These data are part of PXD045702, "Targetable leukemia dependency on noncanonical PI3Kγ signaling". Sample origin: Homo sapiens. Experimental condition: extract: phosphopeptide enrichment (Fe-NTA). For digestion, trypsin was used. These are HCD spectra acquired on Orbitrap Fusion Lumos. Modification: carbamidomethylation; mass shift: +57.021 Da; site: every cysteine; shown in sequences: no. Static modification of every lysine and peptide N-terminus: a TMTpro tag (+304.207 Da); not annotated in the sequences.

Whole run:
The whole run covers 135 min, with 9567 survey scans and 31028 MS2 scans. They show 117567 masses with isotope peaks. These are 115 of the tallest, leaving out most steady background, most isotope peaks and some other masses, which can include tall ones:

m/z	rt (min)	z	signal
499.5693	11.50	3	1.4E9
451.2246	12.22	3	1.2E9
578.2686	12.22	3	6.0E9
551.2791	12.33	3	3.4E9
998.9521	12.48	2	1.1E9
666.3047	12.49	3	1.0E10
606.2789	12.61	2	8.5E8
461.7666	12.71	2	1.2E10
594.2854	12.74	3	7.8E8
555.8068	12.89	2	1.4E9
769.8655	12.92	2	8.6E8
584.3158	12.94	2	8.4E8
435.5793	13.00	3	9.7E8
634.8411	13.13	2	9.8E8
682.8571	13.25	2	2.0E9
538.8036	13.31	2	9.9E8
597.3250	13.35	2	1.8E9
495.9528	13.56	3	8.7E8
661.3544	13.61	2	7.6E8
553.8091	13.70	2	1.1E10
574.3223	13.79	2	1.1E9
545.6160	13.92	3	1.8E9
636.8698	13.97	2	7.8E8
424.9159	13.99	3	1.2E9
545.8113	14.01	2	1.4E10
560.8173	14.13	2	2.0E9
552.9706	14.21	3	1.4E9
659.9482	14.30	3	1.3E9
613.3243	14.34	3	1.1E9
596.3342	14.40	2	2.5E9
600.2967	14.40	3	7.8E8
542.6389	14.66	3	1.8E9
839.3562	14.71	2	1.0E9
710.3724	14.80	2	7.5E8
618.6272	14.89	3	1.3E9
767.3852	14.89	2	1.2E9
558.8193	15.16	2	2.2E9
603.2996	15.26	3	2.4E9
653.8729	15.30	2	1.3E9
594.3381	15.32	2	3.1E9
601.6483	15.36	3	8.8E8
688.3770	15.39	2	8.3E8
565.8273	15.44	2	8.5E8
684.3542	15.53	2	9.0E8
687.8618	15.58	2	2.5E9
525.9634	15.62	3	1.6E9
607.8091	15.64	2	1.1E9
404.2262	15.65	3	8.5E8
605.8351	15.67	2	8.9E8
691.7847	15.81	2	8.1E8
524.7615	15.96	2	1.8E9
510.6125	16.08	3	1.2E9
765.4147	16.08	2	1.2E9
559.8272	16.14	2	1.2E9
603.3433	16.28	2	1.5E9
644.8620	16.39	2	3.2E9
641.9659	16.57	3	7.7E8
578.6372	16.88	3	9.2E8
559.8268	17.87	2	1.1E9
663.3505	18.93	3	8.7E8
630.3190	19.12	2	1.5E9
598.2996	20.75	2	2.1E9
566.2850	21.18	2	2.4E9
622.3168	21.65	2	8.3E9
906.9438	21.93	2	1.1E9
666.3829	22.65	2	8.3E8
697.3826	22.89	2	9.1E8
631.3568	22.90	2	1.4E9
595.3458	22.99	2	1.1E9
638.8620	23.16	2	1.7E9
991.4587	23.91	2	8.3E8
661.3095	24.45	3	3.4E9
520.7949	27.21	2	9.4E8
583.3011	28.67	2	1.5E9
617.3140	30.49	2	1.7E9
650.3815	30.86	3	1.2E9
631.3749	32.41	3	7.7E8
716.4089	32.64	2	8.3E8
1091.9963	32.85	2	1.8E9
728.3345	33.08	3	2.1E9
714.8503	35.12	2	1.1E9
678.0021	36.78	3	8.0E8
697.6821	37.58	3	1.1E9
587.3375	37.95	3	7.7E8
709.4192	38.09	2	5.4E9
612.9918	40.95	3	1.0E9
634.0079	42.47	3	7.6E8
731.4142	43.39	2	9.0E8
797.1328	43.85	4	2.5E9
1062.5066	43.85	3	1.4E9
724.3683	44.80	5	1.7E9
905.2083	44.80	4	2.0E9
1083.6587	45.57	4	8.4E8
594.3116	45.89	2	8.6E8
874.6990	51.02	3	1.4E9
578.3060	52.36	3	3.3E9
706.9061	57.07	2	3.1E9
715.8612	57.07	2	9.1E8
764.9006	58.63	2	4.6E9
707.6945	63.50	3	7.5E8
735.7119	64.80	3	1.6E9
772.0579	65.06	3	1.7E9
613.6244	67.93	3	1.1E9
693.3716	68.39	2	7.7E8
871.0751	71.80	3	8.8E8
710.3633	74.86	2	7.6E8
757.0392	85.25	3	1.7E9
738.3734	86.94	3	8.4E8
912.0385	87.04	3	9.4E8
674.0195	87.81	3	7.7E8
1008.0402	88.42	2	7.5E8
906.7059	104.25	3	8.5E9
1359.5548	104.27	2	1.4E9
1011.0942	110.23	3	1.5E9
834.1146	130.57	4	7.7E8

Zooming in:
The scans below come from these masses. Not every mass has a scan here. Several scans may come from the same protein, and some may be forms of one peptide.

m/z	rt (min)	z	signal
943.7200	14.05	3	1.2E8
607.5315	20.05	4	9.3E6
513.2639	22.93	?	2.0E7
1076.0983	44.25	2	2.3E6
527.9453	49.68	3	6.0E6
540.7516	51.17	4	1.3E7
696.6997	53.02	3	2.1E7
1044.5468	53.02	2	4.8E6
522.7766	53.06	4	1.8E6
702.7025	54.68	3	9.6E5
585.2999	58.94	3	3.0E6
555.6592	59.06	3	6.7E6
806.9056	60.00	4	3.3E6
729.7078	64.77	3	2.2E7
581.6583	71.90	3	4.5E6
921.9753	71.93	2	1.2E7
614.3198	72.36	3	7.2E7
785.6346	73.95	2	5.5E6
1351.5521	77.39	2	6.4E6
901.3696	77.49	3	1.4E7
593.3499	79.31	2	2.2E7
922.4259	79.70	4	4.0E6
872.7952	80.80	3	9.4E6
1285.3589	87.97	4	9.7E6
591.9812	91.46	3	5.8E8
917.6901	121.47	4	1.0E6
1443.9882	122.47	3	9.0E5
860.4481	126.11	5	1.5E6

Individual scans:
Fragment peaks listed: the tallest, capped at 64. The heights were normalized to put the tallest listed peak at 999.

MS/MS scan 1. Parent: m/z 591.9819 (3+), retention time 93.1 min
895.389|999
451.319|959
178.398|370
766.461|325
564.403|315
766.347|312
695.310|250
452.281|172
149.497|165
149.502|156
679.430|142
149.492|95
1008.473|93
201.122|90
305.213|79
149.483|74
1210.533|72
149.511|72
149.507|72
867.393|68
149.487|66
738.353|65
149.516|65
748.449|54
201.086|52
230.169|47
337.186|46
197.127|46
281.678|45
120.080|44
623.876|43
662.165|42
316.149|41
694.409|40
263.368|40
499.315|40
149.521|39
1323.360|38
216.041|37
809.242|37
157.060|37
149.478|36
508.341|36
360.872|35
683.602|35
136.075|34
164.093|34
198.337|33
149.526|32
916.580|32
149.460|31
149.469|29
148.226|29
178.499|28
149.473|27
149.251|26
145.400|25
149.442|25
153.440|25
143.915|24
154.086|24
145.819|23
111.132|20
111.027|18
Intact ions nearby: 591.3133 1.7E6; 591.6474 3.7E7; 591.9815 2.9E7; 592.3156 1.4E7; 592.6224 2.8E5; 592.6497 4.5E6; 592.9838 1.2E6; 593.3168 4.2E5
Assigned peaks: y1 +K = 451.319; y2 +L = 564.403; y3 +D = 679.430; y4 +S = 766.461; b1 +F = 452.281; b2 +Y(ph) = 695.310; b3 +A = 766.347; b4 +E = 895.389; b5 +L = 1008.473; b7 +SD = 1210.533; y4-H2O = 748.449; a3 = 738.353; a4 = 867.393; int AE = 201.086; int LS = 201.122; int LSD = 316.149; immonium F = 120.080; immonium Y = 136.075; immonium Y(ph) = 216.041; intact tag = 305.213
Sequence: FY(ph)AELSDLK [near certain, 99%]
From: EH domain-binding protein 1 (EHBP1, Q8NDI1)

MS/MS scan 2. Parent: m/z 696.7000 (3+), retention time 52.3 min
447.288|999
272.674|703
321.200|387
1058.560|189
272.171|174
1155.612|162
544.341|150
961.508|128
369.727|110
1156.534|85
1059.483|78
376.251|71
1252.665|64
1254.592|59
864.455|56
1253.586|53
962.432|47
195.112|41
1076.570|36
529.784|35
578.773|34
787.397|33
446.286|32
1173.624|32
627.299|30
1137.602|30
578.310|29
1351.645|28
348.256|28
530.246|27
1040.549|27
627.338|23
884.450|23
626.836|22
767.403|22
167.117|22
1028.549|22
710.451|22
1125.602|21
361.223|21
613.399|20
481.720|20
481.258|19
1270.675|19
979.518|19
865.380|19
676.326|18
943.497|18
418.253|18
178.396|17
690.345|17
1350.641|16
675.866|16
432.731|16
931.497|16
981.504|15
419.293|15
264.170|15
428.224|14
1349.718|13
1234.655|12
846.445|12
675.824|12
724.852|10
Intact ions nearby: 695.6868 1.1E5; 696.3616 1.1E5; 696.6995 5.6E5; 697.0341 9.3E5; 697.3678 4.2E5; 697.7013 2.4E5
Assigned peaks: y2 +PR = 272.171; y7 = 865.380; y8 +P = 962.432; y8++ = 481.720; y9 +P = 1059.483; y9++ = 530.246; y10 +P = 1156.534; y10++ = 578.773; y11 +P = 1253.586; y11++ = 627.299; y12 +P = 1350.641; y12++ = 675.824; b1 +A = 376.251; b2 +A = 447.288; b3 +P = 544.341; y4-H3PO4 = 428.224; y7-H3PO4 = 767.403; y8-H3PO4 = 864.455; y8-H3PO4++ = 432.731; y9-H3PO4 = 961.508; y9-H3PO4++ = 481.258; y10-H3PO4 = 1058.560; y10-H3PO4++ = 529.784; y11-H3PO4 = 1155.612; y11-H3PO4++ = 578.310; y12-H3PO4 = 1252.665; y12-H3PO4++ = 626.836; y13-H3PO4 = 1349.718; a1 = 348.256; a2 = 419.293; int PP-CO = 167.117; int PP = 195.112; y12-H3PO4++ 13C = 627.338; y12++ 13C = 676.326; y11 13C = 1254.592
Sequence: AAPPPPPPPPPLESS(ph)PR [very likely, 85%]; alternatively AAPPPPPPPPPLES(ph)SPR [long shot, 15%]
Too few site-determining ions to place the modification firmly.
From: E3 ubiquitin-protein ligase UBR4 (UBR4, Q5T4S7)

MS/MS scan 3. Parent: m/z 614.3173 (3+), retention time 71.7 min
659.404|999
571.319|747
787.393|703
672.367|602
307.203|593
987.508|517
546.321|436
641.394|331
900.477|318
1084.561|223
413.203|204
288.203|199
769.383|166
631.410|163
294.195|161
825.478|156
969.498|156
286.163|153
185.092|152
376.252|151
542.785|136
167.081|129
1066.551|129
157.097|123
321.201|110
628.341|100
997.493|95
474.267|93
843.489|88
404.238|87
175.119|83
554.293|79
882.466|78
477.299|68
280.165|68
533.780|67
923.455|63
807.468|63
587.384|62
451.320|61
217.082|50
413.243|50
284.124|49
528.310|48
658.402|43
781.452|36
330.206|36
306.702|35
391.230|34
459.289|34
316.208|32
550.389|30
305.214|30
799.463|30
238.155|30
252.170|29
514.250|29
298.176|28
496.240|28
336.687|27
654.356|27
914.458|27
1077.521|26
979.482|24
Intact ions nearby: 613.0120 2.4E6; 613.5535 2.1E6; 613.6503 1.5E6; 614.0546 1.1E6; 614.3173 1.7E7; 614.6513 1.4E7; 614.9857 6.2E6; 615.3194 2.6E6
Assigned peaks: y1 +R = 175.119; y2 +L = 288.203; y4 +GE = 474.267; y5 +P = 571.319; y5++ = 286.163; y6 +T = 672.367; y6++ = 336.687; y7 +D = 787.393; y8 +L = 900.477; y9 +S = 987.508; y10 +P = 1084.561; y10++ = 542.785; b1 +A = 376.252; b2 +T = 477.299; y5-NH3 = 554.293; y6-H2O = 654.356; y7-H2O = 769.383; y8-H2O = 882.466; y9-H2O = 969.498; y10-H2O = 1066.551; y10-H2O++ = 533.780; b2-H2O = 459.289; b3-H3PO4 = 546.321; b4-H3PO4 = 659.404; b6-H3PO4 = 843.489; b6-H2O = 923.455; int PS-CO = 157.097; int PS-H2O = 167.081; int PS = 185.092; int DT = 217.082; int LPS-H2O = 280.165; int PGE = 284.124; int LPS = 298.176; int PSLD = 413.203; int PSLDT = 514.250; intact tag = 305.214
Sequence: ATS(ph)LPSLDTPGELR [near certain, 98%]
From: Docking protein 3 (DOK3, Q7L591)

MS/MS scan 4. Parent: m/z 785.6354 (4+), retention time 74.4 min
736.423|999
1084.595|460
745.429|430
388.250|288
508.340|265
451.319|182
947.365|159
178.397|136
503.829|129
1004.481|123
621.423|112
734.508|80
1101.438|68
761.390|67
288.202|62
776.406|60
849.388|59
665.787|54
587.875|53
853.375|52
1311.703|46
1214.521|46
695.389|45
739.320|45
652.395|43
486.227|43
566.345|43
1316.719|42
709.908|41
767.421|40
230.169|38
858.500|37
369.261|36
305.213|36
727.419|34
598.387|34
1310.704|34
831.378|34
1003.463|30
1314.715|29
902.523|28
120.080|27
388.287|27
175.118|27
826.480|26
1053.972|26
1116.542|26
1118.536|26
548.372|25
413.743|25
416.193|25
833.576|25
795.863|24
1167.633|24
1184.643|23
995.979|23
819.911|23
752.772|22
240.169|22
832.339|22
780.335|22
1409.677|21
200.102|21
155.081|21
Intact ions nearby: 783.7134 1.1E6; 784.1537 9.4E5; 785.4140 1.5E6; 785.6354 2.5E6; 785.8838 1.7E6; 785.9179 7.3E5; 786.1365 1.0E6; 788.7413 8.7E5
Assigned peaks: y1 +K = 451.319; y2 +G = 508.340; y3 +L = 621.423; y4 +L = 734.508; y5 +V = 833.576; b1 +T(ph) = 486.227; b5 = 832.339; b6 +D = 947.365; b8 +PG = 1101.438; b9 +I = 1214.521; b6-H3PO4 = 849.388; b8-H3PO4 = 1003.463; b9-H3PO4 = 1116.542; intact tag = 305.213
Sequence: T(ph)SGSDDPGICSNTDSTQAQVLLGK [likely, 75%]; alternatively TSGS(ph)DDPGICSNTDSTQAQVLLGK [long shot, 5%]; alternatively TS(ph)GSDDPGICSNTDSTQAQVLLGK [long shot, 5%]
Too few site-determining ions to place the modification firmly.
From: EH domain-binding protein 1 (EHBP1, Q8NDI1)

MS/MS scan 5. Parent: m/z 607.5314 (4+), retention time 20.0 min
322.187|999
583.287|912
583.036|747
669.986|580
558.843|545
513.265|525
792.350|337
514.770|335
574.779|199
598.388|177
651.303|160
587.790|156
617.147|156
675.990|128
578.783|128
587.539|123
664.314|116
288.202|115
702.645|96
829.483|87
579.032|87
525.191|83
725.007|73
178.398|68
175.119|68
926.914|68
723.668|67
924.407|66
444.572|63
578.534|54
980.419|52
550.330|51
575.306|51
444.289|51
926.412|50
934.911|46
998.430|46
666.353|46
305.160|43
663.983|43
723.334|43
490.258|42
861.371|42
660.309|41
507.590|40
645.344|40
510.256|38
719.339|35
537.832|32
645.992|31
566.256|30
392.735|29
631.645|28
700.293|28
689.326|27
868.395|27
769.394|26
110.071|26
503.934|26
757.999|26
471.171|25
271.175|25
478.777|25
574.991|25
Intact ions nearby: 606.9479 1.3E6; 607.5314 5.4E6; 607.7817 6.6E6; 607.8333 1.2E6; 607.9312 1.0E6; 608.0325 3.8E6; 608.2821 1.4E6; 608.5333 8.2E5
Assigned peaks: y1 +R = 175.119; y2 +F = 322.187; y4 +ED = 566.256; y6 +PE = 792.350; y10++ = 700.293; b4++ = 392.735; b6++ +ED = 514.770; b8++ +FR = 666.353; b8+++ = 444.572; b9+++ +H = 490.258; b14+++ = 702.645; y2-NH3 = 305.160; y7-H3PO4 = 861.371; y7-H2O++ = 471.171; y8-H3PO4 = 998.430; y10-H3PO4++ = 651.303; y15-H3PO4++ = 934.911; b2-NH3++ = 271.175; b10-H3PO4++ = 769.394; prec-H3PO4++++ = 583.036; immonium H = 110.071; prec-H3PO4++++ 13C = 583.287
Sequence: RPPEEDFRHS(ph)PEEDFR [near certain, 99%]
From: RNA-binding protein 12B (RBM12B, Q8IXT5)

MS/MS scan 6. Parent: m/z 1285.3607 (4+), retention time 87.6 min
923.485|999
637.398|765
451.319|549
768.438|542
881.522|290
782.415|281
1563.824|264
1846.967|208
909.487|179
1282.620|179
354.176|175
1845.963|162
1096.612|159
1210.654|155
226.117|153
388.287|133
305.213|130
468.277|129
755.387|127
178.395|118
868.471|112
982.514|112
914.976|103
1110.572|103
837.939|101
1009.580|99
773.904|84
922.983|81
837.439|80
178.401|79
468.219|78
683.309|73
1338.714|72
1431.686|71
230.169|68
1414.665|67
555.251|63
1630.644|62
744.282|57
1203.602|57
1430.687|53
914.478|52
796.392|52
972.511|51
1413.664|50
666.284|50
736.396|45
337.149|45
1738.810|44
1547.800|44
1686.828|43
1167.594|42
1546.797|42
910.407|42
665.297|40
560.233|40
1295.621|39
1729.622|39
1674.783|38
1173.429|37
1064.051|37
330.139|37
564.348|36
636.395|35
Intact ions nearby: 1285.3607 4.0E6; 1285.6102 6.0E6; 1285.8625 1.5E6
Assigned peaks: y1 +K = 451.319; y2 +W = 637.398; y3 +M = 768.438; y4 +L = 881.522; y5 +Q = 1009.580; y6 +S = 1096.612; y7 +N = 1210.654; y8 +Q = 1338.714; y10 +PQ = 1563.824; y10++ = 782.415; b1 +Y = 468.277; b4 +GTE = 755.387; b5 +L = 868.471; b6 +N = 982.514; b7 +Q = 1110.572; b8 +G = 1167.594; b9 +D = 1282.620; b10 +M = 1413.664; b11 +K = 1845.963; b11++ = 923.485; b14++ +PPS = 1064.051; y10-NH3 = 1546.797; y10-NH3++ = 773.904; y11-H2O++ = 837.439; y11-NH3++ = 837.939; b11-H2O++ = 914.478; b11-NH3++ = 914.976; int QP = 226.117; int QNS = 330.139; int QPQ = 354.176; int PQQN = 468.219; int PQQNS = 555.251; int PPSYD = 560.233; int MK = 564.348; int PQQNSQ = 683.309; int GDMK = 736.396; intact tag = 305.213; b10 13C = 1414.665; y10-NH3 13C = 1547.800; b11 13C = 1846.967
Sequence: YGTELNQGDMKPPSYDS(ph)DEGNETEVQPQQNSQLMWK as its M+2 isotope [toss-up, 55%]; alternatively YGTELNQGDMKPPSYDSDEGNET(ph)EVQPQQNSQLMWK as its M+2 isotope [long shot, 20%]; alternatively YGTELNQGDMKPPS(ph)YDSDEGNETEVQPQQNSQLMWK as its M+2 isotope [long shot, 15%]
Too few site-determining ions to place the modification firmly.
From: Striatin (STRN, O43815)

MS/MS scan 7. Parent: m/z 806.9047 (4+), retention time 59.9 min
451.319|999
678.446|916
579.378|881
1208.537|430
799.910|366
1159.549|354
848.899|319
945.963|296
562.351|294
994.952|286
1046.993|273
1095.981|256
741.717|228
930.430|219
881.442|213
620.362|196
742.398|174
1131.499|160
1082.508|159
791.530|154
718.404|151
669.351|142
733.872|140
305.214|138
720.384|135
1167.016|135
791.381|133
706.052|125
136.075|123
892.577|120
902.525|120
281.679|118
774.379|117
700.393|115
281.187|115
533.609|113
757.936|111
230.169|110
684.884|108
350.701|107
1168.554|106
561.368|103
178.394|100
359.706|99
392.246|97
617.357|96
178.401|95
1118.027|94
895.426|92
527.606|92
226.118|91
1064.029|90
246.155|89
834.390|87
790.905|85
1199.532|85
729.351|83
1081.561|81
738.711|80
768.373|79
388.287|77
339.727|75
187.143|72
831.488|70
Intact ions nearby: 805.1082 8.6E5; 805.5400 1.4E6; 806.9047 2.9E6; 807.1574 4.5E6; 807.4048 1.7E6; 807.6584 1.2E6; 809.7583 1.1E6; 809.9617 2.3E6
Assigned peaks: y1 +K = 451.319; y2 +Q = 579.378; y3 +V = 678.446; y3++ = 339.727; y4 +I = 791.530; y5 +T = 892.577; b7++ = 669.351; b8++ +E = 733.872; b9++ +D = 791.381; b10++ +D = 848.899; b11++ +Y = 930.430; b12++ +E = 994.952; b14++ +SD = 1095.981; b15++ +A = 1131.499; b16++ +A = 1167.016; y2-H2O = 561.368; y2-NH3 = 562.351; y2-NH3++ = 281.679; b5-H3PO4 = 720.384; b7-H3PO4++ = 620.362; b8-H3PO4++ = 684.884; b9-H3PO4++ = 742.398; b10-H3PO4++ = 799.910; b11-H3PO4++ = 881.442; b12-H3PO4++ = 945.963; b14-H3PO4++ = 1046.993; b15-H3PO4++ = 1082.508; b16-H3PO4++ = 1118.027; b17-H3PO4++ = 1168.554; b17-H2O++ = 1208.537; immonium Y = 136.075; intact tag = 305.214
Sequence: T(ph)GSTSSKEDDYESDAATIVQK [long shot, 35%]; alternatively TGS(ph)TSSKEDDYESDAATIVQK [long shot, 30%]; alternatively TGST(ph)SSKEDDYESDAATIVQK [long shot, 15%]; alternatively TGSTS(ph)SKEDDYESDAATIVQK [long shot, 15%]
Too few site-determining ions to place the modification firmly.
From: E3 ubiquitin-protein ligase UBR4 (UBR4, Q5T4S7)

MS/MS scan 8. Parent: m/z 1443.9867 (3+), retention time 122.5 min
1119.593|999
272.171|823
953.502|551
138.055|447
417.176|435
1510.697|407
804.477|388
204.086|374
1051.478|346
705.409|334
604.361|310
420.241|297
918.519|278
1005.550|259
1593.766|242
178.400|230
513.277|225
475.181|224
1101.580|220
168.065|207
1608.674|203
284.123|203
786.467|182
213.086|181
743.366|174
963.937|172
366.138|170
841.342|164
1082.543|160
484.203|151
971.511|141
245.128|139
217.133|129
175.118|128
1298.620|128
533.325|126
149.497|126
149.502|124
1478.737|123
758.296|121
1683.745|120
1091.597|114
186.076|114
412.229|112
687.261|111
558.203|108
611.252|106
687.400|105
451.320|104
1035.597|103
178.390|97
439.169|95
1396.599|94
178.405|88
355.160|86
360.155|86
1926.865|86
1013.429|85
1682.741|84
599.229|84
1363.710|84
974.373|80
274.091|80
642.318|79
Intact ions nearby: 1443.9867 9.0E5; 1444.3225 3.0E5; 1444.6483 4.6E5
Assigned peaks: y1 +R = 175.118; y2 +P = 272.171; y3 +S(ph) = 439.169; y5 +TA = 611.252; y7 +TE = 841.342; y9 +PI = 1051.478; y12 +SEE = 1396.599; y14 +PD = 1608.674; b1 +D = 420.241; b2 +L = 533.325; b3 +A = 604.361; b4 +T = 705.409; b5 +V = 804.477; b6 +N = 918.519; b7 +S = 1005.550; b8 +N = 1119.593; b10 +PF = 1363.710; b11 +D = 1478.737; b12 +D = 1593.766; y4-H3PO4 = 412.229; y5-H3PO4 = 513.277; y6-H3PO4 = 642.318; y7-H3PO4 = 743.366; y9-H3PO4 = 953.502; y10-H3PO4 = 1082.543; y12-H3PO4 = 1298.620; y14-H3PO4 = 1510.697; y16-H3PO4 = 1682.741; y18-H3PO4 = 1926.865; y18-H3PO4++ = 963.937; b4-H2O = 687.400; b5-H2O = 786.467; b8-H2O = 1101.580; a8 = 1091.597; int DP = 213.086; int PF-CO = 217.133; int PF = 245.128; int PDA = 284.123; int PDAA = 355.160; int PFD = 360.155; int PFGD = 417.176; int PFDD = 475.181; int PDAAE = 484.203; int PDSEE = 558.203; int PFDDPD = 687.261; y16-H3PO4 13C = 1683.745
Sequence: DLATVNSNPFDDPDAAELNPFGDPDSEEPITETAS(ph)PR as its M+2 isotope [near certain, 99%]
From: EH domain-binding protein 1 (EHBP1, Q8NDI1)

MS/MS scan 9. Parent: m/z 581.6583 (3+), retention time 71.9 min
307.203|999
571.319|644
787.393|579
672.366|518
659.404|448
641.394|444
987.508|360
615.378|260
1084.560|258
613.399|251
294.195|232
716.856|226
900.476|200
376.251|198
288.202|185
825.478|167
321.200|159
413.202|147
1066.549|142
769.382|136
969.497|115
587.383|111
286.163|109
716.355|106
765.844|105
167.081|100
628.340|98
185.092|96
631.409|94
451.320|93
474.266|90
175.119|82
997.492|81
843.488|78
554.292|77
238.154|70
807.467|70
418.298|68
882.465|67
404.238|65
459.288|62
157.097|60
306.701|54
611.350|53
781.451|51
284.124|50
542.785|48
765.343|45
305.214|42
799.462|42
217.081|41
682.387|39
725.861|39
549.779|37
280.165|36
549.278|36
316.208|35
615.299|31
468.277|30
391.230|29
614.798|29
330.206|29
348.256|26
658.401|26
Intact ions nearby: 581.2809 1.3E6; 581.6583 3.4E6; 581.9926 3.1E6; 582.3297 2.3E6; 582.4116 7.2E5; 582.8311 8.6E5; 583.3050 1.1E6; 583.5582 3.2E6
Assigned peaks: y1 +R = 175.119; y2 +L = 288.202; y4 +GE = 474.266; y5 +P = 571.319; y5++ = 286.163; y6 +T = 672.366; y7 +D = 787.393; y8 +L = 900.476; y9 +S = 987.508; y10 +P = 1084.560; y10++ = 542.785; b1 +A = 376.251; b4 +TS(-h2o)L = 659.404; b6 +PS = 843.488; y5-NH3 = 554.292; y7-H2O = 769.382; y8-H2O = 882.465; y9-H2O = 969.497; y10-H2O = 1066.549; b2-H2O = 459.288; b4-H2O = 641.394; b6-H2O = 825.478; a1 = 348.256; a4 = 631.409; int PS-CO = 157.097; int PS-H2O = 167.081; int PS = 185.092; int DT = 217.081; int S(-h2o)LP = 280.165; int PGE = 284.124; int PSLD = 413.202; intact tag = 305.214
Sequence: ATS(-h2o)LPSLDTPGELR [toss-up, 45%]; alternatively AT(-h2o)SLPSLDTPGELR [toss-up, 45%]
Too few site-determining ions to place the modification firmly.
From: Docking protein 3 (DOK3, Q7L591)

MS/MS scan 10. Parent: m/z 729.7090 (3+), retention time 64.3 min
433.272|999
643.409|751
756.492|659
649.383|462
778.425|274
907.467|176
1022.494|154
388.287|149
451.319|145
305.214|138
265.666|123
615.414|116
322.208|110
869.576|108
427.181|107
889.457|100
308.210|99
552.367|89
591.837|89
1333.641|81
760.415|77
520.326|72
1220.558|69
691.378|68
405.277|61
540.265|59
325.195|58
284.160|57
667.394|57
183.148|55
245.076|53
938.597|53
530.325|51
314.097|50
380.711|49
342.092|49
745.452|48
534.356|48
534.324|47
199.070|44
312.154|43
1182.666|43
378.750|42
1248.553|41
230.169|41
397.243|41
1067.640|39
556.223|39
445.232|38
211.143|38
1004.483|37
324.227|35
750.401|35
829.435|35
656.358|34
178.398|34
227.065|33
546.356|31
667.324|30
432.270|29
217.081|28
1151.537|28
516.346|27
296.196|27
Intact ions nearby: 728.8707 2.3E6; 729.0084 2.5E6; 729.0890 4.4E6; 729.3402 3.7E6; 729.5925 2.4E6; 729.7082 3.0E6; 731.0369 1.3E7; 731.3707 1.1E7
Assigned peaks: nothing assigned
Sequence: no confident match

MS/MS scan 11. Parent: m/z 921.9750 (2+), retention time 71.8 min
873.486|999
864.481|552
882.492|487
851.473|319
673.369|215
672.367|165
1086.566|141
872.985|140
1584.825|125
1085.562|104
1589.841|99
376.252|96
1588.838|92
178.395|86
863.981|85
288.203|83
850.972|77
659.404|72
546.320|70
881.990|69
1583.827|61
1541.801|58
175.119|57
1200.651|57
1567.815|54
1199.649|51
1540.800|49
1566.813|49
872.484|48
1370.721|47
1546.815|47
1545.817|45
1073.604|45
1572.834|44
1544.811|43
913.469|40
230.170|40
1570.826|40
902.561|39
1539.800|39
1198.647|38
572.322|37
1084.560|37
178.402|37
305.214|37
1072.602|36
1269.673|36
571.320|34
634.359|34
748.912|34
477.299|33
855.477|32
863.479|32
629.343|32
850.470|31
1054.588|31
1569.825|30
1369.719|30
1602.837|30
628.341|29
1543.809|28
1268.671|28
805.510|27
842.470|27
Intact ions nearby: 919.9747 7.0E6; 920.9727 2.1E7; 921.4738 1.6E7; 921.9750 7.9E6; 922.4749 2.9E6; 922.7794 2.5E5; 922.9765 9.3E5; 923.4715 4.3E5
Assigned peaks: y1 +R = 175.119; y2 +L = 288.203; y5 +PGE = 571.320; y6 +T = 672.367; y10 = 1084.560; b1 +A = 376.252; b2 +T = 477.299; b3-H3PO4 = 546.320; b4-H3PO4 = 659.404; intact tag = 305.214; y5 13C = 572.322; y6 13C = 673.369; y10 13C = 1085.562; y10 13C2 = 1086.566
Sequence: ATS(ph)LPSLDTPGELR as its M+2 isotope [very likely, 90%]
From: Docking protein 3 (DOK3, Q7L591)

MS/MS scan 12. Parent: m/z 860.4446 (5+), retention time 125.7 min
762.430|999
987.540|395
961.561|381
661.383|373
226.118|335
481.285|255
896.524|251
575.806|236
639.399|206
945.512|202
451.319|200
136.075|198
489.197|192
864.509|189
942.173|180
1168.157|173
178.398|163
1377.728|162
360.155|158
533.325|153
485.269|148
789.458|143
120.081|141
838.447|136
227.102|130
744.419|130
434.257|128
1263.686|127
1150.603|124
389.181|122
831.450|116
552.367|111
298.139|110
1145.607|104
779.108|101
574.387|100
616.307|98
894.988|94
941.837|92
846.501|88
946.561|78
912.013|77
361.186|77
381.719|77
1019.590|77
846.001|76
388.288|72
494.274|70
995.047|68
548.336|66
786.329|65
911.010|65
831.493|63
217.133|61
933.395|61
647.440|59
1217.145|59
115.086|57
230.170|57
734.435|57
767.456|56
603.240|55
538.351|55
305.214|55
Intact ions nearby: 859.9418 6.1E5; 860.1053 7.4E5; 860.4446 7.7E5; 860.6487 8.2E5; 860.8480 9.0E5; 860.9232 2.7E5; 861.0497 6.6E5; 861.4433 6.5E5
Assigned peaks: y1 +K = 451.319; y2 +T = 552.367; y3 +S = 639.399; y4 +Q = 767.456; y5 +P = 864.509; y6 +P = 961.561; y6++ = 481.285; y9++ +KDS(ph) = 838.447; y10++ +I = 894.988; y11++ +T = 945.512; y12++ +V = 995.047; y16++ = 1217.145; b1 +E = 434.257; b2 +V = 533.325; b3 +Q = 661.383; b4 +T = 762.430; b6 +PQ = 987.540; b7 +Y = 1150.603; b8 +L = 1263.686; b9 +N = 1377.728; y5-H2O = 846.501; y8-H3PO4 = 1145.607; y9-H3PO4++ = 789.458; y10-H3PO4++ = 846.001; y11-H3PO4++ = 896.524; y13-H3PO4++ = 1019.590; y16-H3PO4++ = 1168.157; b4-H2O = 744.419; a4 = 734.435; int PQ = 226.118; int EP = 227.102; int PEA = 298.139; int PFD = 360.155; int PQY = 389.181; int PFDE = 489.197; int KD = 548.336; int PQYLN = 616.307; int TIK = 647.440; immonium F = 120.081; immonium Y = 136.075; intact tag = 305.214
Sequence: EVQTPQYLNPFDEPEAFVTIKDS(ph)PPQSTK [near certain, 99%]
From: EH domain-binding protein 1 (EHBP1, Q8NDI1)

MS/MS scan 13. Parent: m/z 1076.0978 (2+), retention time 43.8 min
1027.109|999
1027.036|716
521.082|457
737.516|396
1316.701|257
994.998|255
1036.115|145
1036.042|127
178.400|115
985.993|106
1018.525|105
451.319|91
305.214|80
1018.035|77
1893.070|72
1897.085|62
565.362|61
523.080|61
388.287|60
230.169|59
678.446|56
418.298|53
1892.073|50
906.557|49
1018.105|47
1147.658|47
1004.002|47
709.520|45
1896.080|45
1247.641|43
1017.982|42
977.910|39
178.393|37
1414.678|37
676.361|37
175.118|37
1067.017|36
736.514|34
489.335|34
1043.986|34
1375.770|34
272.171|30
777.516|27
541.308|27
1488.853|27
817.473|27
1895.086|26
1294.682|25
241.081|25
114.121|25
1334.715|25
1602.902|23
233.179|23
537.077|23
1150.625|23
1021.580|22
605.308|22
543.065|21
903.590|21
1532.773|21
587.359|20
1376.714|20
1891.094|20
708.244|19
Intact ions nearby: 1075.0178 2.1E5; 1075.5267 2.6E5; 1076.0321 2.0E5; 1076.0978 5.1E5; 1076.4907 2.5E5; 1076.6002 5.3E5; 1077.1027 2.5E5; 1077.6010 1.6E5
Assigned peaks: y1 +K = 451.319; y2 +N = 565.362; y3 +L = 678.446; y4 +V = 777.516; y5 +E = 906.557; y6 +D = 1021.580; y7 +E = 1150.625; y9 +PS(ph) = 1414.678; b1 +K = 737.516; y9-H3PO4 = 1316.701; b3-H3PO4 = 903.590; b5-H3PO4 = 1147.658; b7-H3PO4 = 1375.770; b8-H3PO4 = 1488.853; b9-H3PO4 = 1602.902; a1 = 709.520; prec-H3PO4++ = 1027.109; intact tag = 305.214
Sequence: KPS(ph)EDEVLNK [near certain, 99%]
From: EH domain-binding protein 1 (EHBP1, Q8NDI1)

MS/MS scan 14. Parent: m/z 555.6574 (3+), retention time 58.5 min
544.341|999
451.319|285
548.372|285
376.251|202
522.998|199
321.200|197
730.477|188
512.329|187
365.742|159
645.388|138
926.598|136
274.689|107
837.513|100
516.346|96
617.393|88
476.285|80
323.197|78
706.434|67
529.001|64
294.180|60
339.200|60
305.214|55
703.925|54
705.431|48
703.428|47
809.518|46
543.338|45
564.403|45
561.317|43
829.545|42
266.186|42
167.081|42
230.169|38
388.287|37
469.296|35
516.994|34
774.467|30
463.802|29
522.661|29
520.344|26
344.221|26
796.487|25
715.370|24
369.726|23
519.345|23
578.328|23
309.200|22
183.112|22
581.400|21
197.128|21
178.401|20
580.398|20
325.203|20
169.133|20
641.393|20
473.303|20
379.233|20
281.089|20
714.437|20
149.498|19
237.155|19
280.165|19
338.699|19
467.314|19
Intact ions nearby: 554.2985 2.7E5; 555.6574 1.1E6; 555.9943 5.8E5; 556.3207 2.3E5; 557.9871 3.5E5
Assigned peaks: y1 +K = 451.319; y2 +P = 548.372; y2++ = 274.689; y3 +S(ph) = 715.370; y7++ = 561.317; b1 +A = 376.251; b2 +P = 473.303; b3 +A = 544.341; b4 +P = 641.393; b6 +PV = 837.513; y3-H3PO4 = 617.393; y3-H3PO4++ = 309.200; y4-H3PO4 = 730.477; y4-H3PO4++ = 365.742; y5-H3PO4 = 829.545; y6-H3PO4 = 926.598; y6-H3PO4++ = 463.802; y7-H3PO4++ = 512.329; a3 = 516.346; a6 = 809.518; prec-H3PO4+++ = 522.998; int PV-CO = 169.133; int PV = 197.128; int LS(ph) = 281.089; int PPV = 294.180; intact tag = 305.214
Sequence: APAPPVLS(ph)PK [near certain, 99%]
From: EH domain-binding protein 1 (EHBP1, Q8NDI1)

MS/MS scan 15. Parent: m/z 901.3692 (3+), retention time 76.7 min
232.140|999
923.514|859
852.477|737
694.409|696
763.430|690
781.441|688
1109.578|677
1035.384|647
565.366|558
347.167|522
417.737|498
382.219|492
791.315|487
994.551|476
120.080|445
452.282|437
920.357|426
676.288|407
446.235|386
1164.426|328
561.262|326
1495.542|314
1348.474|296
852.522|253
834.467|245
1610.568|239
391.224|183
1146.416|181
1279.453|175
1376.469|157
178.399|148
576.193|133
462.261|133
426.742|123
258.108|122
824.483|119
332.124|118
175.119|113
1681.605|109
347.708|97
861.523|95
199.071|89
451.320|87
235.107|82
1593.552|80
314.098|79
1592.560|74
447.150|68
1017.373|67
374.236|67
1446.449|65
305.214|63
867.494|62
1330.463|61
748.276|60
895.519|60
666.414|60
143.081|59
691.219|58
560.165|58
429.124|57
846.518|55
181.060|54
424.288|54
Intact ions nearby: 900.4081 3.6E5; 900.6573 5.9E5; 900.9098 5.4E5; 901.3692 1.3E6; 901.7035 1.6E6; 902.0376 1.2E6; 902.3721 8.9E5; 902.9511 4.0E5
Assigned peaks: y1 +R = 175.119; y2 +G = 232.140; y3 +D = 347.167; y4 +V = 446.235; y5 +D = 561.262; y6 +D = 676.288; y7 +D = 791.315; y8 +E = 920.357; y9 +D = 1035.384; y10 +E = 1164.426; y11 +D = 1279.453; y12 +S(ph) = 1446.449; b1 +F = 452.282; b2 +L = 565.366; b3 +E = 694.409; b4 +S = 781.441; b5 +A = 852.477; b6 +A = 923.514; b7 +A = 994.551; b8 +D = 1109.578; y9-H2O = 1017.373; y10-H2O = 1146.416; y12-H3PO4 = 1348.474; y13-H3PO4 = 1495.542; y13-H3PO4++ = 748.276; y14-H3PO4 = 1610.568; y15-H3PO4 = 1681.605; b4-H2O = 763.430; b5-H2O = 834.467; a1 = 424.288; a3 = 666.414; a5 = 824.483; a6 = 895.519; int AA = 143.081; int AAD = 258.108; immonium F = 120.080; intact tag = 305.214
Sequence: FLESAAADFS(ph)DEDEDDDVDGR [near certain, 99%]
From: Striatin (STRN, O43815)

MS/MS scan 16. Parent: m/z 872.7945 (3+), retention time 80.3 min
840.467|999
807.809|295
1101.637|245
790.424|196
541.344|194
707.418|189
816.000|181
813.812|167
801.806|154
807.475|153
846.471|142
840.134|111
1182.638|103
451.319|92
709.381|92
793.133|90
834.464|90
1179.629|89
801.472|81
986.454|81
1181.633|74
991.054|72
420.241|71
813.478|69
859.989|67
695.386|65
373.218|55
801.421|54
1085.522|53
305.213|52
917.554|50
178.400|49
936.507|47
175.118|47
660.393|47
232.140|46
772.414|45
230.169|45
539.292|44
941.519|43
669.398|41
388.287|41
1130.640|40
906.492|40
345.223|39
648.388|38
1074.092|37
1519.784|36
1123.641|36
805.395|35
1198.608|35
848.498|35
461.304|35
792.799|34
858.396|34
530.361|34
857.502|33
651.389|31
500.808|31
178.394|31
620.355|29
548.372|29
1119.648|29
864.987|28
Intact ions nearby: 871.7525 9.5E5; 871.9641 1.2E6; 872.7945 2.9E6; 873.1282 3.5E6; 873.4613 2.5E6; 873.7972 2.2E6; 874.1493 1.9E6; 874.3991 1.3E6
Assigned peaks: y1 +R = 175.118; y2 +G = 232.140; y3 +L = 345.223; y5 +PV = 541.344; y7 +PS(ph) = 805.395; y13++ = 864.987; b1 +D = 420.241; b3 +LS = 620.355; b7++ = 709.381; b9++ +PS = 801.421; b11++ +PI = 906.492; y7-H3PO4 = 707.418; y9-H3PO4 = 917.554; y11-H3PO4 = 1101.637; y13-H3PO4++ = 816.000; b5-H3PO4 = 790.424; b7-H3PO4++ = 660.393; b11-H3PO4++ = 857.502; prec-H3PO4+++ = 840.134; intact tag = 305.213
Sequence: DLSTS(ph)PKPSPIPS(ph)PVLGR [very likely, 95%]
From: EH domain-binding protein 1 (EHBP1, Q8NDI1)

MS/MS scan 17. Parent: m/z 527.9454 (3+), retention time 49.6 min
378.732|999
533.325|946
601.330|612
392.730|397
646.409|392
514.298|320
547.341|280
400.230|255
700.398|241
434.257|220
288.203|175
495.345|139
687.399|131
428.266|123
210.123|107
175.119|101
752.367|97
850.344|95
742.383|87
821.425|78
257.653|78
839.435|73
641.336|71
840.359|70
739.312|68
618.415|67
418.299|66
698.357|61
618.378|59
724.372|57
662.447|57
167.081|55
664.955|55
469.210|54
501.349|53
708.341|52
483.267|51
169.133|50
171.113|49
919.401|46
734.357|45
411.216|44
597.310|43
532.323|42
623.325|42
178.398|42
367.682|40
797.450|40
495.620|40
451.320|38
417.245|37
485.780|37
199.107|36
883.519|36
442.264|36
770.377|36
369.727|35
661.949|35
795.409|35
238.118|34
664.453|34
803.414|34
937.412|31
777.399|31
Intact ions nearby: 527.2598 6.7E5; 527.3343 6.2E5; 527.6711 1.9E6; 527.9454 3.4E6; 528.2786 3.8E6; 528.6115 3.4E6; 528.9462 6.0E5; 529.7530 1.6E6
Assigned peaks: y1 +R = 175.119; y2 +L = 288.203; y3 +E = 417.245; y4 +P = 514.298; y4++ = 257.653; y5 +S = 601.330; y6 +V = 700.398; y7 +P = 797.450; b1 +E = 434.257; b2 +L = 547.341; b3 +A = 618.378; b4-H3PO4 = 687.399; b6-H3PO4 = 883.519
Sequence: ELAS(ph)PVSPELR [near certain, 99%]
From: E3 ubiquitin-protein ligase UBR4 (UBR4, Q5T4S7)

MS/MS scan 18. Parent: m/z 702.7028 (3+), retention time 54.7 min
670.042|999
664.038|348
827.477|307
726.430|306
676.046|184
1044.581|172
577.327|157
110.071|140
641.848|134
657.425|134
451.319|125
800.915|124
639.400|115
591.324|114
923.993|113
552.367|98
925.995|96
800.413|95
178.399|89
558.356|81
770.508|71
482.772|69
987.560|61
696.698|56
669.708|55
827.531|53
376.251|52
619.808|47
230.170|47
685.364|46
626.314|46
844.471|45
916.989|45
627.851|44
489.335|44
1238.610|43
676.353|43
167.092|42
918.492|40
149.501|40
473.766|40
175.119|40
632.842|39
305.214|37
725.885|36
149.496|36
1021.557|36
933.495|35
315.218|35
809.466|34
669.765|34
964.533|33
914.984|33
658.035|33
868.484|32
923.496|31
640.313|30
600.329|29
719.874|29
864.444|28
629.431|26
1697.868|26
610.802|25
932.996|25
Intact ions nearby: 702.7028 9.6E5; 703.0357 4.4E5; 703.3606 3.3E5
Assigned peaks: y1 +K = 451.319; y2 +T = 552.367; y3 +S = 639.400; y4 +S = 726.430; y5 +T = 827.477; y6 +H = 964.533; y6++ = 482.772; y7 +G = 1021.557; y9 +GC = 1238.610; y9++ = 619.808; y10++ +L = 676.353; y11++ +V = 725.885; b1 +A = 376.251; b2 +L = 489.335; b5 +S(ph)VL = 868.484; b9++ = 640.313; y5-H2O = 809.466; y6-H2O++ = 473.766; y9-H2O++ = 610.802; b3-H3PO4 = 558.356; b4-H3PO4 = 657.425; b5-H3PO4 = 770.508; b6-H3PO4 = 827.531; b7-H3PO4 = 987.560; b8-H3PO4 = 1044.581; b9-H3PO4++ = 591.324; b10-H3PO4++ = 641.848; b11-H3PO4++ = 685.364; prec-H3PO4+++ = 670.042; prec-H2O+++ = 696.698; immonium H = 110.071; intact tag = 305.214
Sequence: ALS(ph)VLGCGHTSSTK [near certain, 99%]
From: E3 ubiquitin-protein ligase UBR4 (UBR4, Q5T4S7)

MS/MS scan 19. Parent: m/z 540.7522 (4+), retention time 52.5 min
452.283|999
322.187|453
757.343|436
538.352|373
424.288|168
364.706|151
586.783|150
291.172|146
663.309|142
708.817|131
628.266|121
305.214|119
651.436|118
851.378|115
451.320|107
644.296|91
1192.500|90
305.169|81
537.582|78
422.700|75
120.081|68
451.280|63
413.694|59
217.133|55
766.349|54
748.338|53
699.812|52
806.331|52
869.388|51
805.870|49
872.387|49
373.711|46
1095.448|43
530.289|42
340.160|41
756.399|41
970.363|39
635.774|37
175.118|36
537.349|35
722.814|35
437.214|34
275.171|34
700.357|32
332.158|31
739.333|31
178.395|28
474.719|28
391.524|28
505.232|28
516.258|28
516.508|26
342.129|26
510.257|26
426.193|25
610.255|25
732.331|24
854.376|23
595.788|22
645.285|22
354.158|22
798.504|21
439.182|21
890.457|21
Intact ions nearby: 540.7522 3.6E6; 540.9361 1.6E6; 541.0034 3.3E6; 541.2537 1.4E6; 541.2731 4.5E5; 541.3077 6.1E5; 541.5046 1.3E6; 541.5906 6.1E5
Assigned peaks: y1 +R = 175.118; y2 +F = 322.187; y3 +D = 437.214; y5 +PE = 663.309; y5++ = 332.158; y9++ = 635.774; y12++ +PED = 806.331; b1 +F = 452.283; b5 = 890.457; y6-H3PO4 = 732.331; y7-H3PO4 = 869.388; y9-H3PO4++ = 586.783; y10-H3PO4++ = 644.296; y11-H3PO4++ = 708.817; y12-H3PO4++ = 757.343; y13-H3PO4++ = 805.870; b9-H3PO4++ = 700.357; a1 = 424.288; prec-H3PO4++++ = 516.258; int PED = 342.129; int PPED = 439.182; immonium F = 120.081; intact tag = 305.214; prec-H3PO4++++ 13C = 516.508
Sequence: FPPEDFRHS(ph)PEDFR [near certain, 99%]
From: RNA-binding protein 12B (RBM12B, Q8IXT5)

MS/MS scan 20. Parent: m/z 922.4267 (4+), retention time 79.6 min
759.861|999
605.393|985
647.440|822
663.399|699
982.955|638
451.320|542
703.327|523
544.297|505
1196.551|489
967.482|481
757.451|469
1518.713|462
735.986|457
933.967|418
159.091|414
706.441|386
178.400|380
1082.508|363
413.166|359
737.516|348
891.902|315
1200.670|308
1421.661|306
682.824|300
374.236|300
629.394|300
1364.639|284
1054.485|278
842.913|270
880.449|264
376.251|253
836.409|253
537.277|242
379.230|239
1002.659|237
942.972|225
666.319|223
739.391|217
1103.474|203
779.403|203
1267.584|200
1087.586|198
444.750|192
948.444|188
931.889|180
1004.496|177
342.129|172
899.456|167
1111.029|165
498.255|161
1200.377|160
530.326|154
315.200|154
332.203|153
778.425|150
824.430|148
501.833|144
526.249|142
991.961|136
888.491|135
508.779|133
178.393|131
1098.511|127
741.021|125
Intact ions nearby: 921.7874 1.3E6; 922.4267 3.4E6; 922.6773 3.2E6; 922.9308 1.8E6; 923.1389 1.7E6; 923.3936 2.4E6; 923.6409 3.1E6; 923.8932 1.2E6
Assigned peaks: y4 = 537.277; y5 +E = 666.319; y6 +L = 779.403; y7 +T = 880.449; y8 +S = 967.482; y9 +D = 1082.508; y10 +N = 1196.551; y11 +A = 1267.584; y12 +P = 1364.639; y12++ = 682.824; y13 +G = 1421.661; y14 +P = 1518.713; y14++ = 759.861; b13++ = 891.902; b14++ +L = 948.444; b15++ +S = 991.961; b13-H3PO4++ = 842.913; b14-H3PO4++ = 899.456; b15-H3PO4++ = 942.972; b15-H2O++ = 982.955; immonium W = 159.091
Sequence: S(ph)PTTSPIYHNGQDLSWPGPANDSTLEAQYR [likely, 80%]
From: Docking protein 3 (DOK3, Q7L591), if the peptide is right

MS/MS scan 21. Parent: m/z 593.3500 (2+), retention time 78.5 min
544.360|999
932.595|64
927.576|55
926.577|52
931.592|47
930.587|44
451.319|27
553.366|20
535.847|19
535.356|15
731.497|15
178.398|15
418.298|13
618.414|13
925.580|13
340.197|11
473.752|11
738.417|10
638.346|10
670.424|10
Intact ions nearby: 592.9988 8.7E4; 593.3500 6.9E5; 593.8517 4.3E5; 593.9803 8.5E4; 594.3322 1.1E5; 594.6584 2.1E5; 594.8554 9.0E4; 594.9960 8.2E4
Assigned peaks: b1 +L = 418.298; b3 +VT = 618.414; b4 +L = 731.497; y6-H3PO4 = 670.424; prec-H3PO4++ = 544.360
Sequence: LVTLLS(ph)R [likely, 80%]; alternatively LVTLIS(ph)R [long shot, 5%]
I/L variants: identical fragment masses.
From: Docking protein 3 (DOK3, Q7L591) (or a close relative)

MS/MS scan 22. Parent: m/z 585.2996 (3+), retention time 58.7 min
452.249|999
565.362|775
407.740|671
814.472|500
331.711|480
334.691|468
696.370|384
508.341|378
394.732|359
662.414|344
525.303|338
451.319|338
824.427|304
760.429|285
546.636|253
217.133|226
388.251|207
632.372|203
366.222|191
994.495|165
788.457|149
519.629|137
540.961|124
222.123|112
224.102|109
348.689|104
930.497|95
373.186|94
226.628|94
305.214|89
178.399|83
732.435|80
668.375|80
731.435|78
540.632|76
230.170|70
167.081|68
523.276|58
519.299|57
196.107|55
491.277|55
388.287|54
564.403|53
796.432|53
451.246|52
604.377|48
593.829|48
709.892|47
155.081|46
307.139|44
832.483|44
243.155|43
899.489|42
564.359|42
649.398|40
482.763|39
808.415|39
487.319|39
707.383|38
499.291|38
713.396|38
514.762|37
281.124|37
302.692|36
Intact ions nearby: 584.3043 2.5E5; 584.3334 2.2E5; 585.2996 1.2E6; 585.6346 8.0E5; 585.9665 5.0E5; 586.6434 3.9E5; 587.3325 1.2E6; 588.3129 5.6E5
Assigned peaks: y1 +K = 451.319; y2 +G = 508.341; y3 +G = 565.362; y4 +P = 662.414; y4++ = 331.711; b1 +M(ox) = 452.249; b3 +PF = 696.370; b4 +Q = 824.427; y5-H3PO4 = 731.435; y5-H3PO4++ = 366.222; y6-H3PO4 = 832.483; b3-CH4SO = 632.372; b4-CH4SO = 760.429; b6-H3PO4 = 994.495; a3 = 668.375; a4 = 796.432; int PG = 155.081; int PFQ = 373.186; intact tag = 305.214
Sequence: M(ox)PFQTS(ph)PGGK [very likely, 95%]
From: Methyl-CpG-binding protein 2 (MECP2, P51608)

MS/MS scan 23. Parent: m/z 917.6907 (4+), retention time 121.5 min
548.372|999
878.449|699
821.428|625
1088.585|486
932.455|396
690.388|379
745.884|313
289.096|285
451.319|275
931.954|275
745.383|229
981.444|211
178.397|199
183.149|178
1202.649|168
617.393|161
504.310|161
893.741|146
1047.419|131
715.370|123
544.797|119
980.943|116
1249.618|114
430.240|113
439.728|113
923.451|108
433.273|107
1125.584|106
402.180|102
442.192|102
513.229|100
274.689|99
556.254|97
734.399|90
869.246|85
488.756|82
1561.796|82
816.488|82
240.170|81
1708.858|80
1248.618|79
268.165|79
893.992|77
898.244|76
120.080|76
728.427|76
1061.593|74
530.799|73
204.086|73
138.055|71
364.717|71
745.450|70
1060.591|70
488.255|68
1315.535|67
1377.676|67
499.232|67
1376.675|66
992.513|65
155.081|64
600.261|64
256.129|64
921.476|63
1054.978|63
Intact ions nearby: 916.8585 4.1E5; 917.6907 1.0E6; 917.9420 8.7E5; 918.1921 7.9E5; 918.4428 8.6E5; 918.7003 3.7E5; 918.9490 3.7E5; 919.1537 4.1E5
Assigned peaks: y1 +K = 451.319; y2 +P = 548.372; y2++ = 274.689; y3 +S(ph) = 715.370; y17++ = 980.943; b1 +Q = 433.273; b2 +A = 504.310; b3 +W = 690.388; b4 +M = 821.428; b5 +G = 878.449; b7 +PI = 1088.585; b8 +C = 1248.618; b9 +Q = 1376.675; y3-H3PO4 = 617.393; y4-H3PO4 = 745.450; y5-H3PO4 = 816.488; y17-H3PO4++ = 931.954; a7 = 1060.591; int GP = 155.081; int PGT = 256.129; int GPI = 268.165; int CQ = 289.096; int ICQ = 402.180; int PGTGE = 442.192; int PICQ = 499.232; int PGTGEA = 513.229; immonium F = 120.080; y17-H3PO4++ 13C = 932.455; y17++ 13C = 981.444; a7 13C = 1061.593; b8 13C = 1249.618; b9 13C = 1377.676
Sequence: QAWMGPICQLAFPGTGEASSGSTDAQS(ph)PK [near certain, 99%]
From: Docking protein 3 (DOK3, Q7L591)

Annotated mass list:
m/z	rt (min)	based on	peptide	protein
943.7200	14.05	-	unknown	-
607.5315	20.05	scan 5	RPPEEDFRHS(ph)PEEDFR	RBM12B
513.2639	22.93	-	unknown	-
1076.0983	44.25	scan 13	KPS(ph)EDEVLNK	EHBP1
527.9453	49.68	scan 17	ELAS(ph)PVSPELR	UBR4
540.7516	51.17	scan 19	FPPEDFRHS(ph)PEDFR	RBM12B
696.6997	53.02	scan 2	AAPPPPPPPPPLESS(ph)PR (site uncertain)	UBR4
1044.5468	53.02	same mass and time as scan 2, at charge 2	AAPPPPPPPPPLESS(ph)PR (site uncertain)	UBR4
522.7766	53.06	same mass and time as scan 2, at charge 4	AAPPPPPPPPPLESS(ph)PR (site uncertain)	UBR4
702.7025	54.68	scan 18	ALS(ph)VLGCGHTSSTK	UBR4
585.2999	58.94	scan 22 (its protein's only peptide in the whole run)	M(ox)PFQTS(ph)PGGK	MECP2 (rests on one peptide)
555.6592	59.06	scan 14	APAPPVLS(ph)PK	EHBP1
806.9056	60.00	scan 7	T(ph)GSTSSKEDDYESDAATIVQK (site uncertain)	UBR4
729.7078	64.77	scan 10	unknown	-
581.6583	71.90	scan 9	ATS(-h2o)LPSLDTPGELR (site uncertain)	DOK3
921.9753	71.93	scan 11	ATS(ph)LPSLDTPGELR as its M+2 isotope	DOK3
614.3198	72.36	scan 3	ATS(ph)LPSLDTPGELR	DOK3
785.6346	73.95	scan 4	T(ph)SGSDDPGICSNTDSTQAQVLLGK (site uncertain)	EHBP1
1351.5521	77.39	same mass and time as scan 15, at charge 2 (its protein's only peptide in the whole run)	FLESAAADFS(ph)DEDEDDDVDGR	STRN (rests on one peptide)
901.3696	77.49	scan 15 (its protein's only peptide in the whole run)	FLESAAADFS(ph)DEDEDDDVDGR	STRN (rests on one peptide)
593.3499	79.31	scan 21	LVTLLS(ph)R (I or L uncertain)	DOK3 (or a close relative)
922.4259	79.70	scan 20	S(ph)PTTSPIYHNGQDLSWPGPANDSTLEAQYR (uncertain)	DOK3, if the peptide is right
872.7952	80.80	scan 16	DLSTS(ph)PKPSPIPS(ph)PVLGR	EHBP1
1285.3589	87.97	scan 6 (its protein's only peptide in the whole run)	YGTELNQGDMKPPSYDS(ph)DEGNETEVQPQQNSQLMWK as its M+2 isotope (site uncertain)	STRN (rests on one peptide)
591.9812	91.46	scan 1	FY(ph)AELSDLK	EHBP1
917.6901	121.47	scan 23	QAWMGPICQLAFPGTGEASSGSTDAQS(ph)PK	DOK3
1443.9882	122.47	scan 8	DLATVNSNPFDDPDAAELNPFGDPDSEEPITETAS(ph)PR as its M+2 isotope	EHBP1
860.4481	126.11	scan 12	EVQTPQYLNPFDEPEAFVTIKDS(ph)PPQSTK	EHBP1

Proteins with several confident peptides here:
- Scans 1, 4, 8, 12, 13, 14 and 16: 7 peptides of EH domain-binding protein 1 (EHBP1, Q8NDI1). These scans cover residues 261-297, 313-341, 401-410, 424-441, 584-592, 663-686 and 1056-1065 of its 1231 residues.
- Scans 2, 7, 17 and 18: 4 peptides of E3 ubiquitin-protein ligase UBR4 (UBR4, Q5T4S7). These scans cover residues 175-185, 360-380, 606-622 and 3858-3871 of its 5183 residues.
- Scans 3, 9, 11, 21 and 23: 3 peptides of Docking protein 3 (DOK3, Q7L591). These scans cover residues 168-196, 328-341 and 478-484 of its 496 residues. 1 of the peptides could also come from a close relative. Scan 20 may belong here too.
- Scans 5 and 19: 2 peptides of RNA-binding protein 12B (RBM12B, Q8IXT5). These scans cover residues 567-580 and 701-716 of its 1001 residues.
- Scans 6 and 15: 2 peptides of Striatin (STRN, O43815). These scans cover residues 121-156 and 236-256 of its 780 residues.